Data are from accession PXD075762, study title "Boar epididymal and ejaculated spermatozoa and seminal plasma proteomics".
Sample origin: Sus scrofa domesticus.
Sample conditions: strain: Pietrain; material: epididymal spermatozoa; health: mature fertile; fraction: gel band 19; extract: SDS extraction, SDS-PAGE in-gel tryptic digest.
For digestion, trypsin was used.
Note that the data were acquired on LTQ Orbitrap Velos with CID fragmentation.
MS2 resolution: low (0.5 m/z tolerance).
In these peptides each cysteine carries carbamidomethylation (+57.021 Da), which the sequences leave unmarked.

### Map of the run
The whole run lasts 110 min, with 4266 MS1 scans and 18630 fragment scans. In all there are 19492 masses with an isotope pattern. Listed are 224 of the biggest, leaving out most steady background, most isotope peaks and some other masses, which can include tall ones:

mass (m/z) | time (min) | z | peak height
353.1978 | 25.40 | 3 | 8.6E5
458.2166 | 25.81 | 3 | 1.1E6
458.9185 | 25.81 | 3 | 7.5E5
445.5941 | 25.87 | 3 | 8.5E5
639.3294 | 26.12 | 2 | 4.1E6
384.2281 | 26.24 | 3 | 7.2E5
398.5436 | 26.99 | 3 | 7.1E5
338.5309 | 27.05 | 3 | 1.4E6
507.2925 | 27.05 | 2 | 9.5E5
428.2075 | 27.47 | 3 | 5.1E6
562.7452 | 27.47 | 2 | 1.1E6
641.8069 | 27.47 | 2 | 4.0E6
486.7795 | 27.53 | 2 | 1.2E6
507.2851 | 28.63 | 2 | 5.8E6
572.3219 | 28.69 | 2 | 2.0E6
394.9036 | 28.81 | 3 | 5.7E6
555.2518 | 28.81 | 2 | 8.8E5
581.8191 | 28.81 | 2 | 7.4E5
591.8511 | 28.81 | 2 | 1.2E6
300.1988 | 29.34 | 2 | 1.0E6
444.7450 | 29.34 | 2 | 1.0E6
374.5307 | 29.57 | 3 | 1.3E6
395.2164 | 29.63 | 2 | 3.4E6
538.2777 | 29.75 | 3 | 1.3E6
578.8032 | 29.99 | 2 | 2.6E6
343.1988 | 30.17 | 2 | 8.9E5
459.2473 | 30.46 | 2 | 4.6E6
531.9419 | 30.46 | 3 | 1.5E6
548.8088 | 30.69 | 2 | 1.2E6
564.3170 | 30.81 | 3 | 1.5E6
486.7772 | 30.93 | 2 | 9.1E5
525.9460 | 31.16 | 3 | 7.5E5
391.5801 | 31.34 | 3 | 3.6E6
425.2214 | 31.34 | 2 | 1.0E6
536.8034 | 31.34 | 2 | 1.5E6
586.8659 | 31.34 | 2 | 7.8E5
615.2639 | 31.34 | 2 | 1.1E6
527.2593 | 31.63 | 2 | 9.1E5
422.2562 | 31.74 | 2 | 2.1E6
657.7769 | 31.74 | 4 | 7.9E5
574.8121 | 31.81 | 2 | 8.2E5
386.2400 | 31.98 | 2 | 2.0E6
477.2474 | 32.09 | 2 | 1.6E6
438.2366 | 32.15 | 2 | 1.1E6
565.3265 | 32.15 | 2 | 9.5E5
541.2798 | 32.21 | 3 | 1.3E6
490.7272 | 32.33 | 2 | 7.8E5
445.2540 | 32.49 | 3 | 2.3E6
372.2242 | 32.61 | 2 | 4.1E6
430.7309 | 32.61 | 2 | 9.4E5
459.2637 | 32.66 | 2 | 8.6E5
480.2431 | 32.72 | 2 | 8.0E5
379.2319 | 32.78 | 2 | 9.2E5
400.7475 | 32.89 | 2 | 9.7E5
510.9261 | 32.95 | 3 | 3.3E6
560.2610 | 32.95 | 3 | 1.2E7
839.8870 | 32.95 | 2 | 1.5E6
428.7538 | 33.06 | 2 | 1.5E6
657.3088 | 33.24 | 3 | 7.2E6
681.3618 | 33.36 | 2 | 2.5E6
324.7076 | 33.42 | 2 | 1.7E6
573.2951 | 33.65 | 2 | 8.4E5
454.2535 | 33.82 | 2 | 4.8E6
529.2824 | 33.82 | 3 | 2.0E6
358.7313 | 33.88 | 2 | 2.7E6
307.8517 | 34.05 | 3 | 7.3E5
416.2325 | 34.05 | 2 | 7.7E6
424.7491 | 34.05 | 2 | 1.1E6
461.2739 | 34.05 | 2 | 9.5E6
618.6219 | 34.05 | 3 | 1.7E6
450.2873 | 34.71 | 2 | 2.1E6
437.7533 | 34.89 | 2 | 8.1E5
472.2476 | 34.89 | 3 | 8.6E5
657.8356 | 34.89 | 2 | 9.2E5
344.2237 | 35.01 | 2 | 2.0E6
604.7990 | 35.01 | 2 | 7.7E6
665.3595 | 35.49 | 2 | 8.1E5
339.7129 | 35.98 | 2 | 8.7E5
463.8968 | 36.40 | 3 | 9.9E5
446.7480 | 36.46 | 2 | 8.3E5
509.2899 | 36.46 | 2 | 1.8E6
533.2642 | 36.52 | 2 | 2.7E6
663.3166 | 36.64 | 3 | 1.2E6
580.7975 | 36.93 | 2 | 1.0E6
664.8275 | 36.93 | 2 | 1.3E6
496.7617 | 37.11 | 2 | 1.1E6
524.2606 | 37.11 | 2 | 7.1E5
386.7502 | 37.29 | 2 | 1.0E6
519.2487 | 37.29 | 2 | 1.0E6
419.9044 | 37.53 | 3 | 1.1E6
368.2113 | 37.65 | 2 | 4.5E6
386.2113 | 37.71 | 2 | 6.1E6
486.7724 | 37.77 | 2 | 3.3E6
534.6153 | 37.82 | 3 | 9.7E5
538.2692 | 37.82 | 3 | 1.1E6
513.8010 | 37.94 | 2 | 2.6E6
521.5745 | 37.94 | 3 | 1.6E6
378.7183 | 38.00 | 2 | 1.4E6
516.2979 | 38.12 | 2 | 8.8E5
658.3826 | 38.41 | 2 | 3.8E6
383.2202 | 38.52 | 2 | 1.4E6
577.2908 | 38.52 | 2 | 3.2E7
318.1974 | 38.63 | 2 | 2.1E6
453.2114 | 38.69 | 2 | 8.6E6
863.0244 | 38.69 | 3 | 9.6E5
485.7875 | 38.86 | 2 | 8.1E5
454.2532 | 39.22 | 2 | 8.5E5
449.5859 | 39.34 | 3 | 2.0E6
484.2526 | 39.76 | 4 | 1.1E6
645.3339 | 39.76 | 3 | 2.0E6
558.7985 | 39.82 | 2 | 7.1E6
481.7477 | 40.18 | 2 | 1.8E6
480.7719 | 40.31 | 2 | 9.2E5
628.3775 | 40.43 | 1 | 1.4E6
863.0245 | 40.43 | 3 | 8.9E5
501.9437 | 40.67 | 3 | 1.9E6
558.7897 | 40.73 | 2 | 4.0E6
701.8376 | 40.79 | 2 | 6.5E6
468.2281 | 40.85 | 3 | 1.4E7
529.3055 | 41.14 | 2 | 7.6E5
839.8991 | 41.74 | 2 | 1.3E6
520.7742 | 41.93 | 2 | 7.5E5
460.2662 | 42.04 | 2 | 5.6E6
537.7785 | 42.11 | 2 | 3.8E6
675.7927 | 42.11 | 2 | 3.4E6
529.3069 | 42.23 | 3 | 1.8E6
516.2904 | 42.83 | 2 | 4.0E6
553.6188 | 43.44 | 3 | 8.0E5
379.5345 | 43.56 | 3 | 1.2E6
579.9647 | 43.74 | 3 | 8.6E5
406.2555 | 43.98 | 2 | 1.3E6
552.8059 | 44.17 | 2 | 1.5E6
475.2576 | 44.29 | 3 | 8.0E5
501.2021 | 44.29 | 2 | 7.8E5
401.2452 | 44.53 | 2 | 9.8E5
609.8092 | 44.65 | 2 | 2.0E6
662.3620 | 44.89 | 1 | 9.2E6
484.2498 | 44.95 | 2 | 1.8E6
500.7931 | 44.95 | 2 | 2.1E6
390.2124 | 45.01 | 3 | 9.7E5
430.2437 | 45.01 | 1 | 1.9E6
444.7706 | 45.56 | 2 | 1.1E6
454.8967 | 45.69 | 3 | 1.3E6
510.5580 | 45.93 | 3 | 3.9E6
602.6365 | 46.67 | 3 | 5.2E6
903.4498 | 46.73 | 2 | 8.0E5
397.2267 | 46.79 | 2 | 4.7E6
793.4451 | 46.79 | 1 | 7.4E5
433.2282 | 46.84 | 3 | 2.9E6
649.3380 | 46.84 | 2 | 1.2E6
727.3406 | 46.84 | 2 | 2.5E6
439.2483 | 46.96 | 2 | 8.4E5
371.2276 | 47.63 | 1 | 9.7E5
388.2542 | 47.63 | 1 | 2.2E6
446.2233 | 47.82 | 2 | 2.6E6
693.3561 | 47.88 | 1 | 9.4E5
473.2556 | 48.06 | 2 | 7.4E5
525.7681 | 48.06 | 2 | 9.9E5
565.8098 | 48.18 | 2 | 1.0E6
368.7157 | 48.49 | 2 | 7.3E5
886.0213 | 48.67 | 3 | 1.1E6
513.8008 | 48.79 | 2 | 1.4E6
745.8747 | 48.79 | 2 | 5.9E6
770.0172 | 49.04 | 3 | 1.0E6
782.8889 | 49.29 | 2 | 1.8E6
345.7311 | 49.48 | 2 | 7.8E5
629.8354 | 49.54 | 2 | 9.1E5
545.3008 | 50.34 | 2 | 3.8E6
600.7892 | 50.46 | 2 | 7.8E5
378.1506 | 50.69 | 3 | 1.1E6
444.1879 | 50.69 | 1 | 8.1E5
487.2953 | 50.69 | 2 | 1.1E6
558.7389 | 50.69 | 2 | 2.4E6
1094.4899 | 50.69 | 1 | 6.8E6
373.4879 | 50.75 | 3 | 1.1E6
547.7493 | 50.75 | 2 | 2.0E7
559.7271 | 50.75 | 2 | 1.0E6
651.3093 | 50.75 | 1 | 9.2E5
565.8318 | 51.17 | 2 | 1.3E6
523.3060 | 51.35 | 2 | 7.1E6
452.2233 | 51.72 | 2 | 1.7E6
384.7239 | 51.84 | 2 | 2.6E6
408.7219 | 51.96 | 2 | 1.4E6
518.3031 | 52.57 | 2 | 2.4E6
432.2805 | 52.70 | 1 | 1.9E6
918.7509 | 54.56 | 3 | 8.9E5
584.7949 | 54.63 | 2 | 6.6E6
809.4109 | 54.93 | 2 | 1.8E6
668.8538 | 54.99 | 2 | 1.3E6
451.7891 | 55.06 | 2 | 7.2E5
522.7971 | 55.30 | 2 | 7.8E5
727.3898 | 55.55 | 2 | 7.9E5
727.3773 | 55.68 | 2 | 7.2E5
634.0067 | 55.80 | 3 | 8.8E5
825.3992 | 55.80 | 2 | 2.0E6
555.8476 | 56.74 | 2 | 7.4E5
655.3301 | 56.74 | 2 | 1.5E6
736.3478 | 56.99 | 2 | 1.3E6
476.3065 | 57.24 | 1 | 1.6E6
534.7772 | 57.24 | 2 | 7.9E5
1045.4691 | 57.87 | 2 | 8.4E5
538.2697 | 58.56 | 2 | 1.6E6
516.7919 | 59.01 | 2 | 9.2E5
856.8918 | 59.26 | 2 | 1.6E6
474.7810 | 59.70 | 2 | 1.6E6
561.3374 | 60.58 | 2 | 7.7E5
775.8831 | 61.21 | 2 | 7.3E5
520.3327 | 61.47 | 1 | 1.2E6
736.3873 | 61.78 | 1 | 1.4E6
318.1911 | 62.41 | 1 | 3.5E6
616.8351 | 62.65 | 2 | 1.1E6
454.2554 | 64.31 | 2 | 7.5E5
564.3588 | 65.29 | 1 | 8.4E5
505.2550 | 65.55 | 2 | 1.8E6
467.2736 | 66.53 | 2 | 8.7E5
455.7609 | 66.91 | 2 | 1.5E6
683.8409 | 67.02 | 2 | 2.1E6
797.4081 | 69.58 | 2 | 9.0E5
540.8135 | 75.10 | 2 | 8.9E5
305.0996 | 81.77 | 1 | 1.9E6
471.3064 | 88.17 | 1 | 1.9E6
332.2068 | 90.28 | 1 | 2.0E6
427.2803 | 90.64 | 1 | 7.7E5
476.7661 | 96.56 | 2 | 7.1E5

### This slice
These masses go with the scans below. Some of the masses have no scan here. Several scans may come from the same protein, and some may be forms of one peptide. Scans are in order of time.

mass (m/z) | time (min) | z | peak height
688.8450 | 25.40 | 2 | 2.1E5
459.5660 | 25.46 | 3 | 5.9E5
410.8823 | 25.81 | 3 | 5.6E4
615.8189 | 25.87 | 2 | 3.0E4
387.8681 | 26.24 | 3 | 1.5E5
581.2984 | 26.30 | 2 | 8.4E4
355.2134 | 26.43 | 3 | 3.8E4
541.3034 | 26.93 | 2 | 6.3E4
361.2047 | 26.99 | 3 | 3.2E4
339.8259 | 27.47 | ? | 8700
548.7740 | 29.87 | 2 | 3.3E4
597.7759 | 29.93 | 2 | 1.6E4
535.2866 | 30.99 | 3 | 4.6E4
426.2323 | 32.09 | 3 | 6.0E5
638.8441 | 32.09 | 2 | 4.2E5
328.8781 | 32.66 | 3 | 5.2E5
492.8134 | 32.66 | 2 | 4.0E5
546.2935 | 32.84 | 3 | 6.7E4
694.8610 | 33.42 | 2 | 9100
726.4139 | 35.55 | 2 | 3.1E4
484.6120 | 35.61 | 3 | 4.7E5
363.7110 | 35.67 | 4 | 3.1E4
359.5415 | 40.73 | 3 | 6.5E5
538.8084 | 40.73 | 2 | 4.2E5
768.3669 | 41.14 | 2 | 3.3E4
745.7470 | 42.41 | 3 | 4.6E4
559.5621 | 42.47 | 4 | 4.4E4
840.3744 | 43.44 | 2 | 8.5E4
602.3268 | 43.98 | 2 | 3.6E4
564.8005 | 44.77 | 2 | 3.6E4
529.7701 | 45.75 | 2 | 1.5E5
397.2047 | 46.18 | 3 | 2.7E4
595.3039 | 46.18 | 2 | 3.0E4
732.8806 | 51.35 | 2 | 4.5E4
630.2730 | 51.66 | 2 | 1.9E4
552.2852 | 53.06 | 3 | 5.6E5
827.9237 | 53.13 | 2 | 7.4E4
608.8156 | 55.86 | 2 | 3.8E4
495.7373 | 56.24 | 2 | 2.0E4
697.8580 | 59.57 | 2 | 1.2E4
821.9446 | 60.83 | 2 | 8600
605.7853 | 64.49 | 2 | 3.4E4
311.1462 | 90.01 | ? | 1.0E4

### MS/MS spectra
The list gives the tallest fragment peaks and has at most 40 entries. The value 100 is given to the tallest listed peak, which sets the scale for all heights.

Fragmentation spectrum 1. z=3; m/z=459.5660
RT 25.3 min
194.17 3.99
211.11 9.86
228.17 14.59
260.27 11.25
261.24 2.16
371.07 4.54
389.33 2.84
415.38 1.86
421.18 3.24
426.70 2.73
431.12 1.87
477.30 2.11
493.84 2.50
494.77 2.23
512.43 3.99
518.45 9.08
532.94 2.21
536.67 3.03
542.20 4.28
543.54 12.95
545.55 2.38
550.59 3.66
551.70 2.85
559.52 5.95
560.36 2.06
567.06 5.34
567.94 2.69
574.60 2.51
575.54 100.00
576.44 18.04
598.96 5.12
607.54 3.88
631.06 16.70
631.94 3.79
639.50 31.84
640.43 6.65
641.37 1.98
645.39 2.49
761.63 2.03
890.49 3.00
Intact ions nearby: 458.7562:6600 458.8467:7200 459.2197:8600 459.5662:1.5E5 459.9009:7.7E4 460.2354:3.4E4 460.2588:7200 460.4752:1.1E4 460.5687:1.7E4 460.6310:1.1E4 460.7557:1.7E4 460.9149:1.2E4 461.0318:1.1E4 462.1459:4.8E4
What each peak is: 211.11 (b2-NH3); 228.17 (b2); 260.27 (y2); 389.33 (y3); 518.45 (y8^2+); 559.52 (b9^2+); 575.54 (y9^2+); 639.50 (y10^2+)
Interpretation: VQNIRDM(+15.99)DELK, probability 0.99
From: Thioredoxin domain-containing protein 8 (TXNDC8, A0A8D0J108)

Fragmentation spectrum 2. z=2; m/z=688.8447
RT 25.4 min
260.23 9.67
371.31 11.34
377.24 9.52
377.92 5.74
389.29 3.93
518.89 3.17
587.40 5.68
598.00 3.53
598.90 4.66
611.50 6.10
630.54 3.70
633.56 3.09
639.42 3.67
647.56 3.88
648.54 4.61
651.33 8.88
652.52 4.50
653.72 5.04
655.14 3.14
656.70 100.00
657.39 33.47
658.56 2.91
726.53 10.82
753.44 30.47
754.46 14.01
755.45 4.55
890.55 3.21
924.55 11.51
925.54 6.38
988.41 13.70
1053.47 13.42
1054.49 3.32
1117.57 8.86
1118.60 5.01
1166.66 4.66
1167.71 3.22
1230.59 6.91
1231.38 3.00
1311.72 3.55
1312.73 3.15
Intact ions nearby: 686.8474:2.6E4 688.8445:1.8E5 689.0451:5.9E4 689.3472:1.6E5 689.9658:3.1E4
The same neutral mass as scan 1, at another charge and at about the same time. Shared peaks include scan 1's y2, y3 and y10^2+.
What each peak is: 260.23 (y2); 371.31 (y3-H2O); 389.29 (y3); 611.50 (b5); 639.42 (y10^2+); 651.33 (y5); 652.52 (y5 isotope); 726.53 (b6); 988.41 (b8); 1117.57 (b9); 1118.60 (b9 isotope); 1230.59 (b10)
Interpretation: VQNIRDM(+15.99)DELK, probability 0.99
From: Thioredoxin domain-containing protein 8 (TXNDC8, A0A8D0J108)

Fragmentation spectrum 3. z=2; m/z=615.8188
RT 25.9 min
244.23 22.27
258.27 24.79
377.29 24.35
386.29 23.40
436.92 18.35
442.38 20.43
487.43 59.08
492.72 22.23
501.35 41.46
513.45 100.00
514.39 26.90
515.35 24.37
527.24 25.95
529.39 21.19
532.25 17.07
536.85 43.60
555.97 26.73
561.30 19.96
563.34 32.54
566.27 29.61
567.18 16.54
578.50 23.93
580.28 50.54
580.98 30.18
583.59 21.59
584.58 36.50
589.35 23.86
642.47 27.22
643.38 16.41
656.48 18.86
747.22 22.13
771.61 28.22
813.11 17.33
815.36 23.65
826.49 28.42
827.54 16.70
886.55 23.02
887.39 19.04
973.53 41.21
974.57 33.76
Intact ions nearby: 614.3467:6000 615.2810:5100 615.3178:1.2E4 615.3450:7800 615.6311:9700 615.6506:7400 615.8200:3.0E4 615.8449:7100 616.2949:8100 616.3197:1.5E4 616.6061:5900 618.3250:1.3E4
What each peak is: 258.27 (b3); 386.29 (y6^2+); 487.43 (y8^2+); 513.45 (y4); 514.39 (y4 isotope); 536.85 (y9^2+); 561.30 (a6); 589.35 (b6); 642.47 (y5); 771.61 (y6); 815.36 (b8); 886.55 (y7); 973.53 (y8)
Interpretation: SAVSDEEPKLR, probability 0.99
From: Maestro heat like repeat family member 2B (MROH2B, A0A4X1T1L3)

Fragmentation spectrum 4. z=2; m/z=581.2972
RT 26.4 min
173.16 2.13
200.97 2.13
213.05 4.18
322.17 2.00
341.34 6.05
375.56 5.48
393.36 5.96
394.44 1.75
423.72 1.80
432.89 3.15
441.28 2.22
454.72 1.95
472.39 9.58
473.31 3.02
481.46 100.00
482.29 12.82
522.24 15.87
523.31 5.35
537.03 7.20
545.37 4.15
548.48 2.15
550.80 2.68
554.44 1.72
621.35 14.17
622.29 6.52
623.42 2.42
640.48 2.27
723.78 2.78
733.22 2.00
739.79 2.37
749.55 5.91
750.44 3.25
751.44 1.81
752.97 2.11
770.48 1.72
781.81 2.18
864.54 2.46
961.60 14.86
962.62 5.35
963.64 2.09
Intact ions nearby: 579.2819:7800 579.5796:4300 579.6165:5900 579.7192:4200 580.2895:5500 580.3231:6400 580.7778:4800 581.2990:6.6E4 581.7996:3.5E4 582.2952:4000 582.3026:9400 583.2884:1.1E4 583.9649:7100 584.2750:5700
What each peak is: 173.16 (a2); 200.97 (b2); 322.17 (y2); 393.36 (y3); 394.44 (y3 isotope); 432.89 (y7^2+); 472.39 (y8-H2O^2+); 481.46 (y8^2+); 522.24 (y4); 621.35 (y5); 640.48 (b6); 749.55 (y6); 750.44 (y6 isotope); 864.54 (y7); 961.60 (y8); 962.62 (y8 isotope)
Interpretation: AEPDKVEAFR, probability 0.99
From: Phosphoglycerate kinase 2 (PGK2, Q6RI85)

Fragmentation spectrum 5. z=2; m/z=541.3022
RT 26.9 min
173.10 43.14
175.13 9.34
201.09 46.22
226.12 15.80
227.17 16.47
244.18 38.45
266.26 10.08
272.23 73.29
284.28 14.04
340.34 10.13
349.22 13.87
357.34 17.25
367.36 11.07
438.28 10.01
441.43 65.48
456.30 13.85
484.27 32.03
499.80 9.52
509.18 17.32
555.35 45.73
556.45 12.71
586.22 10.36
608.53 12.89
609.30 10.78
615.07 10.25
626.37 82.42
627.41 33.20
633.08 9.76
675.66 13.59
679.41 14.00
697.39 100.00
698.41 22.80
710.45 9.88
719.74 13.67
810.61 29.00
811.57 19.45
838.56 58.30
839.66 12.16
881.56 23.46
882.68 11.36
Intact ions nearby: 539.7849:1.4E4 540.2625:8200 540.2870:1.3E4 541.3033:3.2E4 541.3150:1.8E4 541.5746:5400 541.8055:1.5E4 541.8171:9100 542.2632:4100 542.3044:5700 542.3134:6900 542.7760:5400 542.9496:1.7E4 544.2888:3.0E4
What each peak is: 173.10 (a2); 201.09 (b2); 244.18 (a3); 266.26 (y2-H2O); 272.23 (b3); 284.28 (y2); 349.22 (y7^2+); 357.34 (a4); 367.36 (b4-H2O); 438.28 (b5-H2O); 441.43 (y9^2+); 456.30 (b5); 484.27 (y4); 555.35 (y5); 556.45 (y5 isotope); 626.37 (y6); 627.41 (y6 isotope); 679.41 (y7-H2O); 697.39 (y7); 698.41 (y7 isotope); 810.61 (y8); 811.57 (y8 isotope); 881.56 (y9); 882.68 (y9 isotope)
Interpretation: SLALAAAAEHK, probability 0.99
From: Sperm equatorial segment protein 1 (SPESP1, A0A8D1HK53)

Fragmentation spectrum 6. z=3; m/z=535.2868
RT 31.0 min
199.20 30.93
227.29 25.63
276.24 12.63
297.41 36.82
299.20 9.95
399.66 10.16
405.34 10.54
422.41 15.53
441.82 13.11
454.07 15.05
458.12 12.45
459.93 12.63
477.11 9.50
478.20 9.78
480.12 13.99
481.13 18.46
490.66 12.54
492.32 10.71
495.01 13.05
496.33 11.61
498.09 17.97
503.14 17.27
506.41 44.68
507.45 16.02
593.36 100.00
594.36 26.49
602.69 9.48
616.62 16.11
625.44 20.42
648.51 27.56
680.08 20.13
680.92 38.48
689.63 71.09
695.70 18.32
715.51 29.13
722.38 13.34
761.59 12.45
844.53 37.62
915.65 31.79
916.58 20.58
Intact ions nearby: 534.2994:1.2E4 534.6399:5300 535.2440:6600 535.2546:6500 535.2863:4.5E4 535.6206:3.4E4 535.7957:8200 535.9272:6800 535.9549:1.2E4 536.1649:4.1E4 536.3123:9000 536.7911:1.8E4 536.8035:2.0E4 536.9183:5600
What each peak is: 199.20 (a2); 227.29 (b2); 297.41 (y5^2+); 441.82 (b8^2+); 478.20 (y4-H2O); 496.33 (y4); 506.41 (b9^2+); 593.36 (y5); 594.36 (y5 isotope); 625.44 (y11^2+); 689.63 (y12^2+); 715.51 (b13^2+); 722.38 (y6)
Interpretation: LIQEAQKAEPSSFR, probability 0.90
From: Phosphoethanolamine/phosphocholine phosphatase (A0A8D1TQQ3)

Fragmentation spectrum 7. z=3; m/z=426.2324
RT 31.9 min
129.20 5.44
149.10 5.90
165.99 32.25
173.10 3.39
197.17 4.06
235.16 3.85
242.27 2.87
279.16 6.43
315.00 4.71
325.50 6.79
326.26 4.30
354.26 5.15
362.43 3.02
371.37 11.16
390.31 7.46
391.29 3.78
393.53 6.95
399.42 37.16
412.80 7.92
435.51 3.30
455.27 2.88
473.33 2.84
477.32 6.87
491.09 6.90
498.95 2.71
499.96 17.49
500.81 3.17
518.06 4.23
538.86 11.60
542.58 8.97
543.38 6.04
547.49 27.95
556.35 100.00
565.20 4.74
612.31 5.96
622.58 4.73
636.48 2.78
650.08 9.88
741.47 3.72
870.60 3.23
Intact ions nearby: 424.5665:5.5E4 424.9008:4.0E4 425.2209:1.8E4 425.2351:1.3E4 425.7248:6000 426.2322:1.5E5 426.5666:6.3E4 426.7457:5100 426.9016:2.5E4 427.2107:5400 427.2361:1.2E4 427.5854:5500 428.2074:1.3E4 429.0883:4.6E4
What each peak is: 165.99 (y1); 242.27 (b2); 279.16 (y2); 354.26 (b3-NH3); 435.51 (b7^2+); 499.96 (b8^2+); 547.49 (b9-H2O^2+); 556.35 (b9^2+); 741.47 (b6)
Interpretation: KLEEKIQELM(+15.99), probability 0.99
From: Thioredoxin domain-containing protein 8 (TXNDC8, A0A8D0J108)

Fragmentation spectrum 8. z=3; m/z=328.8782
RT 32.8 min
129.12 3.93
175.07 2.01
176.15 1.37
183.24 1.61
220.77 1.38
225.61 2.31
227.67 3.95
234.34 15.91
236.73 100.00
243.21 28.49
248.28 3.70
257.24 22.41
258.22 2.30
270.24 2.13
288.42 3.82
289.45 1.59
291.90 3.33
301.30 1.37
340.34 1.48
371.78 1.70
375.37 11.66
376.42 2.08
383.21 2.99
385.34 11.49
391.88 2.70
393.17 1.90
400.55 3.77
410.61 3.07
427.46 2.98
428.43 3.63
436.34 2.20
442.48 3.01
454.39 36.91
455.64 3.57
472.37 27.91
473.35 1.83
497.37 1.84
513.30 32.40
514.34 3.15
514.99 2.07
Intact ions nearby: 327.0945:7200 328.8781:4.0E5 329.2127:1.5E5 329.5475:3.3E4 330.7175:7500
What each peak is: 236.73 (y4^2+); 257.24 (b5^2+); 288.42 (y2); 375.37 (y3); 376.42 (y3 isotope); 400.55 (b4); 436.34 (y8^2+); 472.37 (y4); 473.35 (y4 isotope); 513.30 (b5); 514.34 (b5 isotope)
Interpretation: IKASLPSIR, probability 0.99
From: Phosphoglycerate kinase 2 (PGK2, Q6RI85)

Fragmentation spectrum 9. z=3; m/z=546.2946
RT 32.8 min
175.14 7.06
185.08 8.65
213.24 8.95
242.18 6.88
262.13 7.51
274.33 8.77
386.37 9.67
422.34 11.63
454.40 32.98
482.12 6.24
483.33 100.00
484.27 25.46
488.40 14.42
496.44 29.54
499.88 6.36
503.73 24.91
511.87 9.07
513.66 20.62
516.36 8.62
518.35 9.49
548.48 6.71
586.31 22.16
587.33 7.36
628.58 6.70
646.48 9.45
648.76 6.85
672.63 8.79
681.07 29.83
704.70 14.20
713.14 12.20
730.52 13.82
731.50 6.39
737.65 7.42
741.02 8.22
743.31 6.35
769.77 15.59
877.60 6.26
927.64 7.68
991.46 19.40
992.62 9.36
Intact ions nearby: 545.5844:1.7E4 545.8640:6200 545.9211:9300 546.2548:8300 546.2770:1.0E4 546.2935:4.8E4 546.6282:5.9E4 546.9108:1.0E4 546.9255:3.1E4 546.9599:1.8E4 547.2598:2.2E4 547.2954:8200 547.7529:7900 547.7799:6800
What each peak is: 175.14 (y1); 213.24 (b2); 274.33 (y4^2+); 454.40 (y7^2+); 488.40 (a4 or b12^3+); 496.44 (b8^2+); 511.87 (y8^2+); 513.66 (y12^3+); 516.36 (b4); 628.58 (y5-H2O); 646.48 (y5); 713.14 (y11^2+); 730.52 (b6); 731.50 (b6 isotope); 769.77 (y12^2+); 877.60 (b7); 991.46 (b8); 992.62 (b8 isotope)
Interpretation: VIM(+15.99)RVDFNVPM(+15.99)KR, probability 0.99
From: Phosphoglycerate kinase 2 (PGK2, Q6RI85)

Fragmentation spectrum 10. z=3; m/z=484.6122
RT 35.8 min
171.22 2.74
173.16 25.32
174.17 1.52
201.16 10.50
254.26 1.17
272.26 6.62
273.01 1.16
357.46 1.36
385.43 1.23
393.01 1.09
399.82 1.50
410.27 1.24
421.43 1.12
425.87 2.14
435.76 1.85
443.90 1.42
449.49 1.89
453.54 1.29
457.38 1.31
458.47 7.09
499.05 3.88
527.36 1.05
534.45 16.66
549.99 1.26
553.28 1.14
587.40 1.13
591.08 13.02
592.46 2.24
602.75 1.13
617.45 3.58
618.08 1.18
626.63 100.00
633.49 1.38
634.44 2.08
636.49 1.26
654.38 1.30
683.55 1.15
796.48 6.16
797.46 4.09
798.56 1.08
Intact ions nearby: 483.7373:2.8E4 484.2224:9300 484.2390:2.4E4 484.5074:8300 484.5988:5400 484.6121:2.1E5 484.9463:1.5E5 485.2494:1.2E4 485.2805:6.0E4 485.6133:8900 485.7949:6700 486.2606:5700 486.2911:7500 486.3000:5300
Compared with scan 5, this peptide measures about 370.22 Da heavier. Recurring here: scan 5's b2 and b3. Shifted by that mass, divided by the ion's charge: that scan's y7^2+ to 534.45 (y10^2+ here), y9^2+ to 626.63 (y12^2+ here).
What each peak is: 173.16 (a2); 201.16 (b2); 272.26 (b3); 499.05 (y9^2+); 534.45 (y10^2+); 591.08 (y11^2+); 617.45 (y12-H2O^2+); 626.63 (y12^2+)
Interpretation: SLALAAAAEHKLEK, probability 0.90
From: Sperm equatorial segment protein 1 (SPESP1, A0A8D1HK53)

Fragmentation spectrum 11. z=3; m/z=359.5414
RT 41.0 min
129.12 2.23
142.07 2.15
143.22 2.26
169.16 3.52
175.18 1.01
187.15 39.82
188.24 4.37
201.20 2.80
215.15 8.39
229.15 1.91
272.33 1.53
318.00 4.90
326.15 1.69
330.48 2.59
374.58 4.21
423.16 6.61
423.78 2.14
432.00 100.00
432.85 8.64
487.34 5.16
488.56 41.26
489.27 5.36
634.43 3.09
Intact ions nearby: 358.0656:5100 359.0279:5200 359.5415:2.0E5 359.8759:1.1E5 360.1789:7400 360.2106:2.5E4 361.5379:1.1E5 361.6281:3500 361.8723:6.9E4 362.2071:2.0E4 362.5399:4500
What each peak is: 175.18 (y1); 187.15 (a2); 215.15 (b2); 318.00 (y5^2+); 432.00 (y7^2+); 487.34 (y4); 488.56 (y8^2+); 634.43 (y5)
Interpretation: TLDIFKSPR, probability 0.99
From: Uncharacterized protein (A0A8D1DL90)

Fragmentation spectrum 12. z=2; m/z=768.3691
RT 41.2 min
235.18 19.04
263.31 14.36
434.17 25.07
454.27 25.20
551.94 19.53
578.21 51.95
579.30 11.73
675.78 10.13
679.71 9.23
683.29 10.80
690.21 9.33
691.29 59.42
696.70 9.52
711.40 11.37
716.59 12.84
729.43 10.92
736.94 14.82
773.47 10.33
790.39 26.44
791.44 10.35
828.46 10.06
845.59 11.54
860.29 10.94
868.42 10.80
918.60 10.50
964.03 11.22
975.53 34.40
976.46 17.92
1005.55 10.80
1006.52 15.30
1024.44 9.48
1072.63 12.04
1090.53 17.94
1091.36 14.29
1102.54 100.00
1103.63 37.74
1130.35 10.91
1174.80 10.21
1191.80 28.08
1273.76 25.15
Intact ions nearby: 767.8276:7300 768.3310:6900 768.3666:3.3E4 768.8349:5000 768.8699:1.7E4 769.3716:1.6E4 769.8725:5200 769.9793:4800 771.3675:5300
What each peak is: 235.18 (a2); 434.17 (b4); 551.94 (y9^2+); 578.21 (y4); 579.30 (y4 isotope); 691.29 (y5); 790.39 (y6); 791.44 (y6 isotope); 828.46 (b8-NH3); 918.60 (y7); 1005.55 (y8); 1072.63 (b10); 1102.54 (y9); 1103.63 (y9 isotope)
Interpretation: YVGNPSQVLNCER, probability 0.99
From: Nuclear pore complex protein Nup155 (A0A8D1QV09)

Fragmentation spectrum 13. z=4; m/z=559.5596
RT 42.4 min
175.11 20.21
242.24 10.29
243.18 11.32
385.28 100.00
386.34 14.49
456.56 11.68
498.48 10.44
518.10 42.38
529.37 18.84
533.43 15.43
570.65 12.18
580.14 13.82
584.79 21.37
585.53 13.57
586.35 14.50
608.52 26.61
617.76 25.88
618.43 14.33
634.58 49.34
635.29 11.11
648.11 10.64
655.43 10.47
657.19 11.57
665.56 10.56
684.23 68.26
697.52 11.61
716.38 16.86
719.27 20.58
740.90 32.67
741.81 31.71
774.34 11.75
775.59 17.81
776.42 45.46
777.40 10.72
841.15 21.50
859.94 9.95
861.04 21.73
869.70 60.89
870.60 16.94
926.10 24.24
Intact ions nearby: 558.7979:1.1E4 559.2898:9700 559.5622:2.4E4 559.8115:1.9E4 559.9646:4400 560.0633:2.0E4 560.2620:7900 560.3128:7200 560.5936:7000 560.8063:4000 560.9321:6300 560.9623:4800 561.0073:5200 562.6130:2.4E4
What each peak is: 175.11 (y1); 242.24 (b2); 385.28 (y3); 386.34 (y3 isotope); 456.56 (b13^3+); 498.48 (y4); 518.10 (b15^3+); 580.14 (b17^3+); 584.79 (b11^2+); 634.58 (b12^2+); 665.56 (y19^3+); 684.23 (y6 or b13^2+); 740.90 (b14^2+); 776.42 (b15^2+); 841.15 (b16^2+); 869.70 (b17^2+ or y8); 926.10 (b18^2+)
Interpretation: IQSHKGVIGTM(+15.99)VVNAEGIPIR, probability 0.98
From: Dynein light chain roadblock-type 2 (DYNLRB2, A0A8D0JX90)

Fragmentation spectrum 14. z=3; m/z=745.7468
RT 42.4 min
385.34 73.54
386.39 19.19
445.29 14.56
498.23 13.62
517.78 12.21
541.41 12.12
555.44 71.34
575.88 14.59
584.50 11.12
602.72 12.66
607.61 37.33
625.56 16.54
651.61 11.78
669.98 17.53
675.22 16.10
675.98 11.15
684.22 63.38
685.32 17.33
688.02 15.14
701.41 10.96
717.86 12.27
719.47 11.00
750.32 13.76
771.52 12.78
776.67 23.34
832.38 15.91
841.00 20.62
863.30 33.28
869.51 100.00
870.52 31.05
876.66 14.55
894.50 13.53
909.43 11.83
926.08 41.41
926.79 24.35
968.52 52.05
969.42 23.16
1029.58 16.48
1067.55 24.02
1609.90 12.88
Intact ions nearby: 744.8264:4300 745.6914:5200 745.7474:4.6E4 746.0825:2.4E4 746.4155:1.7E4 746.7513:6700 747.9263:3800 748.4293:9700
The same neutral mass as scan 13, in a different charge state and at about the same time. The peaks in common include scan 13's b15^2+, b16^2+, b18^2+, y3 and y4.
What each peak is: 385.34 (y3); 386.39 (y3 isotope); 498.23 (y4); 555.44 (y5); 575.88 (b11-H2O^2+); 607.61 (y11^2+); 625.56 (b12-H2O^2+); 684.22 (y6 or b13^2+); 688.02 (b20^3+); 750.32 (b7); 776.67 (b15^2+); 832.38 (b16-NH3^2+ or b16-H2O^2+); 841.00 (b16^2+); 863.30 (b8); 869.51 (y8); 870.52 (y8 isotope); 876.66 (y17-H2O^2+); 926.08 (b18^2+); 968.52 (y9); 969.42 (y9 isotope); 1067.55 (y10)
Interpretation: IQSHKGVIGTM(+15.99)VVNAEGIPIR, probability 0.99
From: Dynein light chain roadblock-type 2 (DYNLRB2, A0A8D0JX90)

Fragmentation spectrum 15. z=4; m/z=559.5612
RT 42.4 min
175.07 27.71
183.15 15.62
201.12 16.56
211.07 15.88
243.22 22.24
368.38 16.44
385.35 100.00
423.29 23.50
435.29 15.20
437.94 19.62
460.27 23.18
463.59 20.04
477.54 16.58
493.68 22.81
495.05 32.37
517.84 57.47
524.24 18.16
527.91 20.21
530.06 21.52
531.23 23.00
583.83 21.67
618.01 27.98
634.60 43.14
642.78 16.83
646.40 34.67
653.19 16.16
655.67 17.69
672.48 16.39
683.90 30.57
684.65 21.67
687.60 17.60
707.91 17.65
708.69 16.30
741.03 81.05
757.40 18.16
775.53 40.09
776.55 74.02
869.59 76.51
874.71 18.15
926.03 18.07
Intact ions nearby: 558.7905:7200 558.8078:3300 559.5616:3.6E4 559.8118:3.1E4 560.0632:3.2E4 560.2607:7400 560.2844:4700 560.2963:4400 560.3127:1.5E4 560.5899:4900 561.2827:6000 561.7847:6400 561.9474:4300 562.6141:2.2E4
What each peak is: 175.07 (y1); 368.38 (y3-NH3); 385.35 (y3); 435.29 (y8^2+); 618.01 (b18^3+); 634.60 (b12^2+); 683.90 (b13^2+); 741.03 (b14^2+); 776.55 (b15^2+); 869.59 (y8); 926.03 (b18^2+)
Interpretation: IQSHKGVIGTM(+15.99)VVNAEGIPIR, probability 0.35; alternatively none of these, probability 0.65
From: Dynein light chain roadblock-type 2 (DYNLRB2, A0A8D0JX90), if the peptide is right

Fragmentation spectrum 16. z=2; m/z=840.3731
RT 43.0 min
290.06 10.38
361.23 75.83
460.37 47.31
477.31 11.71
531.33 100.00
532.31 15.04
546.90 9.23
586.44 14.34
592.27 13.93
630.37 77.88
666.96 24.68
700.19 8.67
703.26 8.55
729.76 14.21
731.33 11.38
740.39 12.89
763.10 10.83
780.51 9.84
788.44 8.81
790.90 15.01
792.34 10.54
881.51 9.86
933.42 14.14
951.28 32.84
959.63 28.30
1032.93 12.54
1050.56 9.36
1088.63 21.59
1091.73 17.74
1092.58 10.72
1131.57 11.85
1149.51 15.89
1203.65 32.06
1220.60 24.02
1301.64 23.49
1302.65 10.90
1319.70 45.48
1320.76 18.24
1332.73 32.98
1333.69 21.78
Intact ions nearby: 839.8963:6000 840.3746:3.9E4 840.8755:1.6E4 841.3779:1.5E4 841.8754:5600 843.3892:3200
What each peak is: 361.23 (y3); 460.37 (y4); 477.31 (b4); 531.33 (y5); 532.31 (y5 isotope); 592.27 (b5); 630.37 (y6); 666.96 (y12^2+); 703.26 (b6-H2O); 740.39 (y13^2+); 790.90 (y14^2+); 933.42 (b8-H2O); 951.28 (b8); 959.63 (y9); 1050.56 (b9); 1088.63 (y10); 1131.57 (b10-H2O); 1149.51 (b10); 1203.65 (y11); 1220.60 (b11); 1301.64 (b12-H2O); 1302.65 (b12-H2O isotope); 1319.70 (b12); 1320.76 (b12 isotope); 1332.73 (y12); 1333.69 (y12 isotope)
Interpretation: VTM(+15.99)EDEDDVVAVADR, probability 0.99
From: Protein MENT (C4H1orf56, A0A8D0XNL4)

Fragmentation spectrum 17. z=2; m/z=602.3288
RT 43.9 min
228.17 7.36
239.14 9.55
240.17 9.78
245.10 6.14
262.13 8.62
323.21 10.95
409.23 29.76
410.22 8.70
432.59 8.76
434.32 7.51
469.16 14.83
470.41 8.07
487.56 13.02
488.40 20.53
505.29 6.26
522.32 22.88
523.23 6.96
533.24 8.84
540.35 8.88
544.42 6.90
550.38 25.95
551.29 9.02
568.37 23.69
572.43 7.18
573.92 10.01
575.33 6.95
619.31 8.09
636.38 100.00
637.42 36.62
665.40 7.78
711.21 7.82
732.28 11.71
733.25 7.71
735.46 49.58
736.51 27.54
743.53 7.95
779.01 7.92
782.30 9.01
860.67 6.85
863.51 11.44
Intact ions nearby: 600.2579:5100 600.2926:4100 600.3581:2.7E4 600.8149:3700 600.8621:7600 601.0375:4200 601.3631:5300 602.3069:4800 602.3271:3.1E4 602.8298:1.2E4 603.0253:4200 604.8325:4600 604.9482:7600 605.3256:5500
What each peak is: 245.10 (y2-NH3); 262.13 (y2); 323.21 (b3-H2O); 409.23 (y3); 410.22 (y3 isotope); 469.16 (b4); 505.29 (y4-NH3); 522.32 (y4); 523.23 (y4 isotope); 540.35 (a5); 550.38 (b5-H2O); 568.37 (b5); 619.31 (y5-NH3); 636.38 (y5); 637.42 (y5 isotope); 665.40 (b6-NH3); 735.46 (y6); 736.51 (y6 isotope); 863.51 (y7)
Interpretation: (-17.03)-QTQKVNLFSR, probability 0.99
From: Thioredoxin domain-containing protein 8 (TXNDC8, A0A8D0J108)

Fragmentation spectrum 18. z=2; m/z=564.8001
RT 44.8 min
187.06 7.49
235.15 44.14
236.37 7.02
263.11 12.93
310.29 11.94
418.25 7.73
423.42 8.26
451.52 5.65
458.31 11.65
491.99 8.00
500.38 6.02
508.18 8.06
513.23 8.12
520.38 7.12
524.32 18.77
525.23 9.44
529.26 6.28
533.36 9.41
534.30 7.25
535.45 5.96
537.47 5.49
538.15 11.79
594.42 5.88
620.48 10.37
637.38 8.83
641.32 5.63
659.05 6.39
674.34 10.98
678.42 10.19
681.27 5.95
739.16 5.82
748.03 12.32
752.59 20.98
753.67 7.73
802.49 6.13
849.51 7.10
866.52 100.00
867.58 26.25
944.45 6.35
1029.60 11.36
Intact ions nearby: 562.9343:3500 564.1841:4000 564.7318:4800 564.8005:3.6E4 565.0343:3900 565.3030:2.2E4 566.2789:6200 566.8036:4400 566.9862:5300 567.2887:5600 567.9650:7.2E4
What each peak is: 235.15 (a2); 263.11 (b2); 310.29 (y2); 423.42 (y3); 524.32 (y4); 620.48 (y5-NH3); 637.38 (y5); 678.42 (a6); 752.59 (y6); 753.67 (y6 isotope); 802.49 (b7-NH3); 849.51 (y7-NH3); 866.52 (y7); 867.58 (y7 isotope); 1029.60 (y8)
Interpretation: VYNDITLYK, probability 0.99
From: Family with sequence similarity 183 member A (A0A8D1UYS6)

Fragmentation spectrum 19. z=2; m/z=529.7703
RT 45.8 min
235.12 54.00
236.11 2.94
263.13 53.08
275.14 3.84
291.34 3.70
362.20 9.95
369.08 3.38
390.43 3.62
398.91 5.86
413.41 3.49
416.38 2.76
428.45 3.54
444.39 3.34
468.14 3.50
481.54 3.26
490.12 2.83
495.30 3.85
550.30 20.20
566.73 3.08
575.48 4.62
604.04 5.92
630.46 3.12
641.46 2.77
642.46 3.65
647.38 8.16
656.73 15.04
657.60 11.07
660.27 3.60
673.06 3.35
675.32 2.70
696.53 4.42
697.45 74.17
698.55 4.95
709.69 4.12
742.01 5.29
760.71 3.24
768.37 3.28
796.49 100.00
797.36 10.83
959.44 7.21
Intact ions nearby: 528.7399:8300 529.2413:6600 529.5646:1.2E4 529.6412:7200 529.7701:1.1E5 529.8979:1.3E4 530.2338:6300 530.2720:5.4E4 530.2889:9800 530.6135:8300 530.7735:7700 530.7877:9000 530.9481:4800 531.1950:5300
What each peak is: 235.12 (a2); 263.13 (b2); 291.34 (y3); 362.20 (b3); 398.91 (y7^2+); 550.30 (y5); 641.46 (a5); 697.45 (y6); 698.55 (y6 isotope); 768.37 (b6); 796.49 (y7); 797.36 (y7 isotope); 959.44 (y8)
Interpretation: VYVFCVSGK, probability 0.99
From: Beta-defensin (A0A8D1WA95)

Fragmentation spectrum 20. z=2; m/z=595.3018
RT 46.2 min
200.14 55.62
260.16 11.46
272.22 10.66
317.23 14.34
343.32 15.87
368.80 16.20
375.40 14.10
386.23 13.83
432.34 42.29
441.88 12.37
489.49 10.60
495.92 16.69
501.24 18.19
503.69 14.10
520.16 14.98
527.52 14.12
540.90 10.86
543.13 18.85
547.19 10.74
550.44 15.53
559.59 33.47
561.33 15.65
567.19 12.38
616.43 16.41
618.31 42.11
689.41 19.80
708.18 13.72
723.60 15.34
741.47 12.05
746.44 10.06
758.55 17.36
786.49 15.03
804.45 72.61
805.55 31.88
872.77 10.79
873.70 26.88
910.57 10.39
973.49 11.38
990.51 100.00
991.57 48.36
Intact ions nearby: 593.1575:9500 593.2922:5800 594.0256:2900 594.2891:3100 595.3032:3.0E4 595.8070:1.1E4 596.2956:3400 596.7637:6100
What each peak is: 200.14 (b2); 260.16 (y2); 317.23 (y3); 386.23 (b3); 432.34 (y4); 495.92 (y8^2+); 501.24 (b4); 559.59 (y9^2+); 618.31 (y5); 689.41 (y6); 758.55 (b6); 804.45 (y7); 805.55 (y7 isotope); 973.49 (y8-NH3); 990.51 (y8); 991.57 (y8 isotope)
Interpretation: AKWDAWN(+0.98)GLK, probability 0.98
From: Acyl-CoA-binding protein (DBI, P12026)

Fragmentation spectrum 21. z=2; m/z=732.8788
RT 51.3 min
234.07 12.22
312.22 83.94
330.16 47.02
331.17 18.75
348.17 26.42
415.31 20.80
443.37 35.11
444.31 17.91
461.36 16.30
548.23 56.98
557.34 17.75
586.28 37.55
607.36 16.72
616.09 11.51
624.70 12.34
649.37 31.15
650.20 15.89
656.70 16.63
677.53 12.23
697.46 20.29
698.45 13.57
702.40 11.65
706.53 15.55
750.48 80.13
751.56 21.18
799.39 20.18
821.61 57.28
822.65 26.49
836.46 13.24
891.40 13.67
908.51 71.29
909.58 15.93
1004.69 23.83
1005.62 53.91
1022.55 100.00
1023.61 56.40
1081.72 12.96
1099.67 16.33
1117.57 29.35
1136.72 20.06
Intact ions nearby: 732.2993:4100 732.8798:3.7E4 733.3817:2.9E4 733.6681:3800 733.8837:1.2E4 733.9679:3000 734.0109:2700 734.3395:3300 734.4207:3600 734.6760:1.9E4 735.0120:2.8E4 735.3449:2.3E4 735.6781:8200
What each peak is: 234.07 (y2); 312.22 (b3-H2O); 330.16 (b3); 348.17 (y3); 415.31 (a4); 443.37 (b4); 461.36 (y4); 548.23 (y5); 557.34 (b5); 649.37 (y6); 650.20 (y6 isotope); 697.46 (b7-H2O); 750.48 (y7); 751.56 (y7 isotope); 799.39 (b8-NH3); 821.61 (y8); 822.65 (y8 isotope); 891.40 (y9-NH3); 908.51 (y9); 909.58 (y9 isotope); 1022.55 (y10); 1023.61 (y10 isotope); 1099.67 (b11-H2O); 1117.57 (b11)
Interpretation: DTLLNSATTSLNSK, probability 0.99
From: T-complex protein 1 subunit delta (CCT4, A0A8D0WWU0)

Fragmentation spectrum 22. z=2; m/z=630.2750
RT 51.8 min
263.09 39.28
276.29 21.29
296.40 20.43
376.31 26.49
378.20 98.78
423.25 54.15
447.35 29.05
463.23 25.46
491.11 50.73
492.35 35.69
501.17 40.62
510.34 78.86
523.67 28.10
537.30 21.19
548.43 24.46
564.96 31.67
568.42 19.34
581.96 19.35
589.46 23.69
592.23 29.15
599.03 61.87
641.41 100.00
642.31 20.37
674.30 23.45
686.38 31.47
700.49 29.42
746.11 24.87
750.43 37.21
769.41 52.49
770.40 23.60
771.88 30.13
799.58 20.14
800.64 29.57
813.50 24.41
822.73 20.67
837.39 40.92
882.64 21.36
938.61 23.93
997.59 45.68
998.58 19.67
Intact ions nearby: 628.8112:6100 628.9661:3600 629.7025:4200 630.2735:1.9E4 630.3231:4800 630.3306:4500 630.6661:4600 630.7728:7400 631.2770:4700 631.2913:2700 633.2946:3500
What each peak is: 263.09 (b2); 276.29 (y2); 378.20 (b3); 423.25 (y3); 463.23 (a4); 491.11 (b4); 510.34 (y4); 641.41 (y5); 642.31 (y5 isotope); 750.43 (b6); 769.41 (y6); 770.40 (y6 isotope); 837.39 (b7); 882.64 (y7); 997.59 (y8); 998.58 (y8 isotope)
Interpretation: DM(+15.99)DLQMSFTR, probability 0.99
From: Maestro heat like repeat family member 2B (MROH2B, A0A4X1T1L3)

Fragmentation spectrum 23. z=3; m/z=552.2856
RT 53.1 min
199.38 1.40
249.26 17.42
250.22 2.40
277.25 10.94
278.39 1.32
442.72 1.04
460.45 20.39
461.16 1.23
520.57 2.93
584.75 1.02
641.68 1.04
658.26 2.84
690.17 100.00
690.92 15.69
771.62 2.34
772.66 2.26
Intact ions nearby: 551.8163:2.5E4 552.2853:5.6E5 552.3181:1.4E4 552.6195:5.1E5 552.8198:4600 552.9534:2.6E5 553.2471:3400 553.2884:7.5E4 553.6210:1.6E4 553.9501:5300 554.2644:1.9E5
What each peak is: 249.26 (a2); 277.25 (b2); 460.45 (y11^3+); 690.17 (y11^2+)
Interpretation: IYPLFHAM(+15.99)SLQYR, probability 0.90
From: Thioredoxin domain-containing protein 8 (TXNDC8, A0A8D0J108)

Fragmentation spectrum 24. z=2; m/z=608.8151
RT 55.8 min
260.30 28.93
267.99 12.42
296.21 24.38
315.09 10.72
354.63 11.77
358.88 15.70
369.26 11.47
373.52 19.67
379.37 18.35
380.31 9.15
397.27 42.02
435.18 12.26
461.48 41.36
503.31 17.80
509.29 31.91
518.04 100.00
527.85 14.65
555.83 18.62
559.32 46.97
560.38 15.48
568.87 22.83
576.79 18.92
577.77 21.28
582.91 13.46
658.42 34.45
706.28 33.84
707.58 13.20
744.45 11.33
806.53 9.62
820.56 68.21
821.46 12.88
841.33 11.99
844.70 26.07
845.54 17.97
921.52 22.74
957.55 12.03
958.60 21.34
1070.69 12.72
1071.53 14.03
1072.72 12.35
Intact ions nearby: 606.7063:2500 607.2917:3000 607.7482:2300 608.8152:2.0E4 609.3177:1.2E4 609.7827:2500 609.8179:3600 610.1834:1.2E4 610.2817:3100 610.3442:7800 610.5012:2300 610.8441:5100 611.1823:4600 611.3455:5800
What each peak is: 260.30 (y2); 296.21 (b3); 369.26 (a4); 373.52 (y3); 379.37 (b4-H2O); 397.27 (b4); 461.48 (y8^2+); 518.04 (y9^2+); 559.32 (y5); 560.38 (y5 isotope); 658.42 (b6); 706.28 (y6); 820.56 (y7); 821.46 (y7 isotope); 921.52 (y8); 957.55 (b9); 1070.69 (b10)
Interpretation: (-17.03)-QALTNM(+15.99)GEILK, probability 0.99
From: 2-iminobutanoate/2-iminopropanoate deaminase (RIDA, A0A8D0NPR8)

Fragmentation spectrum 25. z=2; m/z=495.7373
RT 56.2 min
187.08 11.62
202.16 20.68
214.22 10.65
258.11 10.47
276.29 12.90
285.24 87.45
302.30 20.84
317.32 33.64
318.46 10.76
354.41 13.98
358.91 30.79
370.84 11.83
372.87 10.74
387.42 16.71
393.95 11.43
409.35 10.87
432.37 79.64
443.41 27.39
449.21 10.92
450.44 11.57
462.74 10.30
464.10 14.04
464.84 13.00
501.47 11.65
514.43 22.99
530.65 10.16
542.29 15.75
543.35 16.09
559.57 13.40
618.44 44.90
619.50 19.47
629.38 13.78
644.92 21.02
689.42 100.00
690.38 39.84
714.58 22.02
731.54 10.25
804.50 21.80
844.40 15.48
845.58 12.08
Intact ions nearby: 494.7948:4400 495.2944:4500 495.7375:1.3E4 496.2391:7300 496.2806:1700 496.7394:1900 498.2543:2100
Against scan 20, this peptide measures about 199.13 Da lighter. Shared peaks include that scan's y3, y4, y5, y6 and y7. Moved by the same mass: that scan's b4 to 302.30 (b2 here).
What each peak is: 302.30 (b2); 317.32 (y3); 432.37 (y4); 618.44 (y5); 619.50 (y5 isotope); 689.42 (y6); 690.38 (y6 isotope); 804.50 (y7); 844.40 (b7)
Interpretation: WDAWN(+0.98)GLK, probability 0.95
From: Acyl-CoA-binding protein (DBI, P12026)

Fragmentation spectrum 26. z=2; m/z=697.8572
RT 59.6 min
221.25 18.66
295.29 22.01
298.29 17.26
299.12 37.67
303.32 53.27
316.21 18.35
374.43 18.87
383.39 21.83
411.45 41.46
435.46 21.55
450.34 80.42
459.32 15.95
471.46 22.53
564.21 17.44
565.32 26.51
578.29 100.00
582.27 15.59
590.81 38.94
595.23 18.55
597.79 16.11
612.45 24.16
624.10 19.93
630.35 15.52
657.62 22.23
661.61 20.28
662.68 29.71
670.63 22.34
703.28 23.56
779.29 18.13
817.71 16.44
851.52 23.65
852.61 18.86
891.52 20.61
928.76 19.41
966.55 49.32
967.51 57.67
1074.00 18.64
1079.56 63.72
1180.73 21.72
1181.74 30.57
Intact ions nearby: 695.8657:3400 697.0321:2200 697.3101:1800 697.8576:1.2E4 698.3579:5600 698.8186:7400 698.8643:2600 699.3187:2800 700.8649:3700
What each peak is: 298.29 (b3-H2O); 303.32 (y2); 316.21 (b3); 411.45 (b4-H2O); 450.34 (y3); 578.29 (y4); 590.81 (y9^2+); 817.71 (b7); 851.52 (y6); 966.55 (y7); 1079.56 (y8); 1180.73 (y9)
Interpretation: TLTIDCIQFQR, probability 0.99
From: Carnitine O-palmitoyltransferase 2, mitochondrial (A0A8D1I9E8)

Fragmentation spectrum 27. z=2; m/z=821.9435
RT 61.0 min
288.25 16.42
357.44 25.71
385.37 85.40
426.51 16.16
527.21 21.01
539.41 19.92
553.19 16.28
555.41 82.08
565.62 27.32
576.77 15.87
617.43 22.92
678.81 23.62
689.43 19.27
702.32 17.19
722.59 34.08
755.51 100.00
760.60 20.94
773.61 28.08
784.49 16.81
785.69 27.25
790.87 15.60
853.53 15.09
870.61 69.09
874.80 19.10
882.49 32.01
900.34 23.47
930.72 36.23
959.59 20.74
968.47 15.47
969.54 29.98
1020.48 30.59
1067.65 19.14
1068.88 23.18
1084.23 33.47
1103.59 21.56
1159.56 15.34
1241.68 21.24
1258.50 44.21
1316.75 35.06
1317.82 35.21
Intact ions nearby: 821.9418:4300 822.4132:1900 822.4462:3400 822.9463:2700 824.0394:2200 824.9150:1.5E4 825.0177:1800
What each peak is: 288.25 (y2); 385.37 (y3); 555.41 (y5); 755.51 (y7); 773.61 (b8); 784.49 (y15-H2O^2+); 853.53 (y8-NH3); 870.61 (y8); 959.59 (b10); 969.54 (y9); 1068.88 (y10); 1241.68 (b13-NH3); 1258.50 (b13); 1316.75 (y12); 1317.82 (y12 isotope)
Interpretation: GVIGTM(+15.99)VVN(+0.98)AEGIPIR, probability 0.98
From: Dynein light chain roadblock-type 2 (DYNLRB2, A0A8D0JX90)

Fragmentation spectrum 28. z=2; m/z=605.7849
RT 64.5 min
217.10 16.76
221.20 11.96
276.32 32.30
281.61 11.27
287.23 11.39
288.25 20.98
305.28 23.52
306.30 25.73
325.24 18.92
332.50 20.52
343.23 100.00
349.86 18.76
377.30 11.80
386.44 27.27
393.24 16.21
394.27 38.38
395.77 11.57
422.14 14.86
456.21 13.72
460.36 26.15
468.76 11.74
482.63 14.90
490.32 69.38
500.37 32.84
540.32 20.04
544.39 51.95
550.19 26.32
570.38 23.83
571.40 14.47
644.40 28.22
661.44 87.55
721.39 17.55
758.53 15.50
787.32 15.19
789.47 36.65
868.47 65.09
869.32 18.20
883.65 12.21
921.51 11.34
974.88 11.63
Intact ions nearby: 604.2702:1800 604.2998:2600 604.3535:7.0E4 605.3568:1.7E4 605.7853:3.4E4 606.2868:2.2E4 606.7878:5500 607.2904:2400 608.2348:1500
What each peak is: 325.24 (y3-H2O); 343.23 (y3); 394.27 (a3); 422.14 (b3); 468.76 (y8^2+); 490.32 (y4); 550.19 (b4 or y9^2+); 644.40 (y6-NH3); 661.44 (y6); 721.39 (b6); 789.47 (y7); 868.47 (b7); 869.32 (b7 isotope)
Interpretation: (-17.03)-QYFQGNFPAR, probability 0.99
From: 2-iminobutanoate/2-iminopropanoate deaminase (RIDA, A0A8D0NPR8)

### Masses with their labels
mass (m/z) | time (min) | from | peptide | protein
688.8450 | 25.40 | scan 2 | VQNIRDM(+15.99)DELK | TXNDC8
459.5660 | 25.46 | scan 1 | VQNIRDM(+15.99)DELK | TXNDC8
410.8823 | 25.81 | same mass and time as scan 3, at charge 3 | SAVSDEEPKLR | MROH2B
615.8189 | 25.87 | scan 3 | SAVSDEEPKLR | MROH2B
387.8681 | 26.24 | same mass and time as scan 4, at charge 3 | AEPDKVEAFR | PGK2
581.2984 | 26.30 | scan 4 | AEPDKVEAFR | PGK2
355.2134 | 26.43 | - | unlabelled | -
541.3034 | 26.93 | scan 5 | SLALAAAAEHK | SPESP1
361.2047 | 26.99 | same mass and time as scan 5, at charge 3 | SLALAAAAEHK | SPESP1
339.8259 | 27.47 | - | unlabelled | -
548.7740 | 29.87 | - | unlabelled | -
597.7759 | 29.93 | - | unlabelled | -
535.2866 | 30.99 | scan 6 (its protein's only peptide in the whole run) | LIQEAQKAEPSSFR | Phosphoethanolamine/phosphocholine phosphatase (A0A8D1TQQ3) (rests on one peptide)
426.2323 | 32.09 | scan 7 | KLEEKIQELM(+15.99) | TXNDC8
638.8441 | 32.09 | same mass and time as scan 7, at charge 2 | KLEEKIQELM(+15.99) | TXNDC8
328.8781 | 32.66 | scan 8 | IKASLPSIR | PGK2
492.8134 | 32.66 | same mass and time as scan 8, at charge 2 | IKASLPSIR | PGK2
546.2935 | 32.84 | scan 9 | VIM(+15.99)RVDFNVPM(+15.99)KR | PGK2
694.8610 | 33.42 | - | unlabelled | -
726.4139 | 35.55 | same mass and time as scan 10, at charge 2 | SLALAAAAEHKLEK | SPESP1
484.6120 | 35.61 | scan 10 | SLALAAAAEHKLEK | SPESP1
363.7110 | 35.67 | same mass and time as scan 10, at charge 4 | SLALAAAAEHKLEK | SPESP1
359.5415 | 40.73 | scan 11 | TLDIFKSPR | Uncharacterized protein (A0A8D1DL90)
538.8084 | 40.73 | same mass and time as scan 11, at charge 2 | TLDIFKSPR | Uncharacterized protein (A0A8D1DL90)
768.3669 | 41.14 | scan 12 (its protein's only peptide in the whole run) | YVGNPSQVLNCER | Nuclear pore complex protein Nup155 (A0A8D1QV09) (rests on one peptide)
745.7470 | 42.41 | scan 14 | IQSHKGVIGTM(+15.99)VVNAEGIPIR | DYNLRB2
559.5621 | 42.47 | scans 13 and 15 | IQSHKGVIGTM(+15.99)VVNAEGIPIR | DYNLRB2
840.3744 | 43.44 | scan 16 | VTM(+15.99)EDEDDVVAVADR | C4H1orf56
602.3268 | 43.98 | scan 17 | (-17.03)-QTQKVNLFSR | TXNDC8
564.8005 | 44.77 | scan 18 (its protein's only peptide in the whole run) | VYNDITLYK | Family with sequence similarity 183 member A (A0A8D1UYS6) (rests on one peptide)
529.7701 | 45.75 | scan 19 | VYVFCVSGK | Beta-defensin (A0A8D1WA95)
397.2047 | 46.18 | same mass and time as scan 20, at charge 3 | AKWDAWN(+0.98)GLK | DBI
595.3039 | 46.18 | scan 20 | AKWDAWN(+0.98)GLK | DBI
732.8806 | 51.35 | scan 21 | DTLLNSATTSLNSK | CCT4
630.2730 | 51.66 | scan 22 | DM(+15.99)DLQMSFTR | MROH2B
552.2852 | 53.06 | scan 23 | IYPLFHAM(+15.99)SLQYR | TXNDC8
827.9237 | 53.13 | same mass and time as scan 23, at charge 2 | IYPLFHAM(+15.99)SLQYR | TXNDC8
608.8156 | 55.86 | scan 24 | (-17.03)-QALTNM(+15.99)GEILK | RIDA
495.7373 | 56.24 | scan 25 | WDAWN(+0.98)GLK | DBI
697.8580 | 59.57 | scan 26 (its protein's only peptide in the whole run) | TLTIDCIQFQR | Carnitine O-palmitoyltransferase 2, mitochondrial (A0A8D1I9E8) (rests on one peptide)
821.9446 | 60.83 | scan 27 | GVIGTM(+15.99)VVN(+0.98)AEGIPIR | DYNLRB2
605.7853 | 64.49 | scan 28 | (-17.03)-QYFQGNFPAR | RIDA
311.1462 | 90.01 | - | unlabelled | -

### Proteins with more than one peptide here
- Scans 1, 2, 7, 17 and 23: 4 peptides of Thioredoxin domain-containing protein 8 (TXNDC8, A0A8D0J108). These scans cover residues 2-12, 38-50, 82-91 and 118-127 of its 127 residues.
- Scans 3 and 22: 2 peptides of Maestro heat like repeat family member 2B (MROH2B, A0A4X1T1L3). These scans cover residues 339-349 and 748-757 of its 1586 residues.
- Scans 4, 8 and 9: 3 peptides of Phosphoglycerate kinase 2 (PGK2, Q6RI85). These scans cover residues 19-31, 40-48 and 142-151 of its 417 residues.
- Scans 5 and 10: 2 peptides of Sperm equatorial segment protein 1 (SPESP1, A0A8D1HK53). These scans cover residues 250-263 of its 352 residues.
- Scans 13, 14 and 27: 2 peptides of Dynein light chain roadblock-type 2 (DYNLRB2, A0A8D0JX90). These scans cover residues 11-31 of its 126 residues. Scan 15 may belong here too.
- Scans 20 and 25: 2 peptides of Acyl-CoA-binding protein (DBI, P12026). These scans cover residues 54-63 of its 87 residues.
- Scans 24 and 28: 2 peptides of 2-iminobutanoate/2-iminopropanoate deaminase (RIDA, A0A8D0NPR8). These scans cover residues 57-67 and 98-107 of its 137 residues.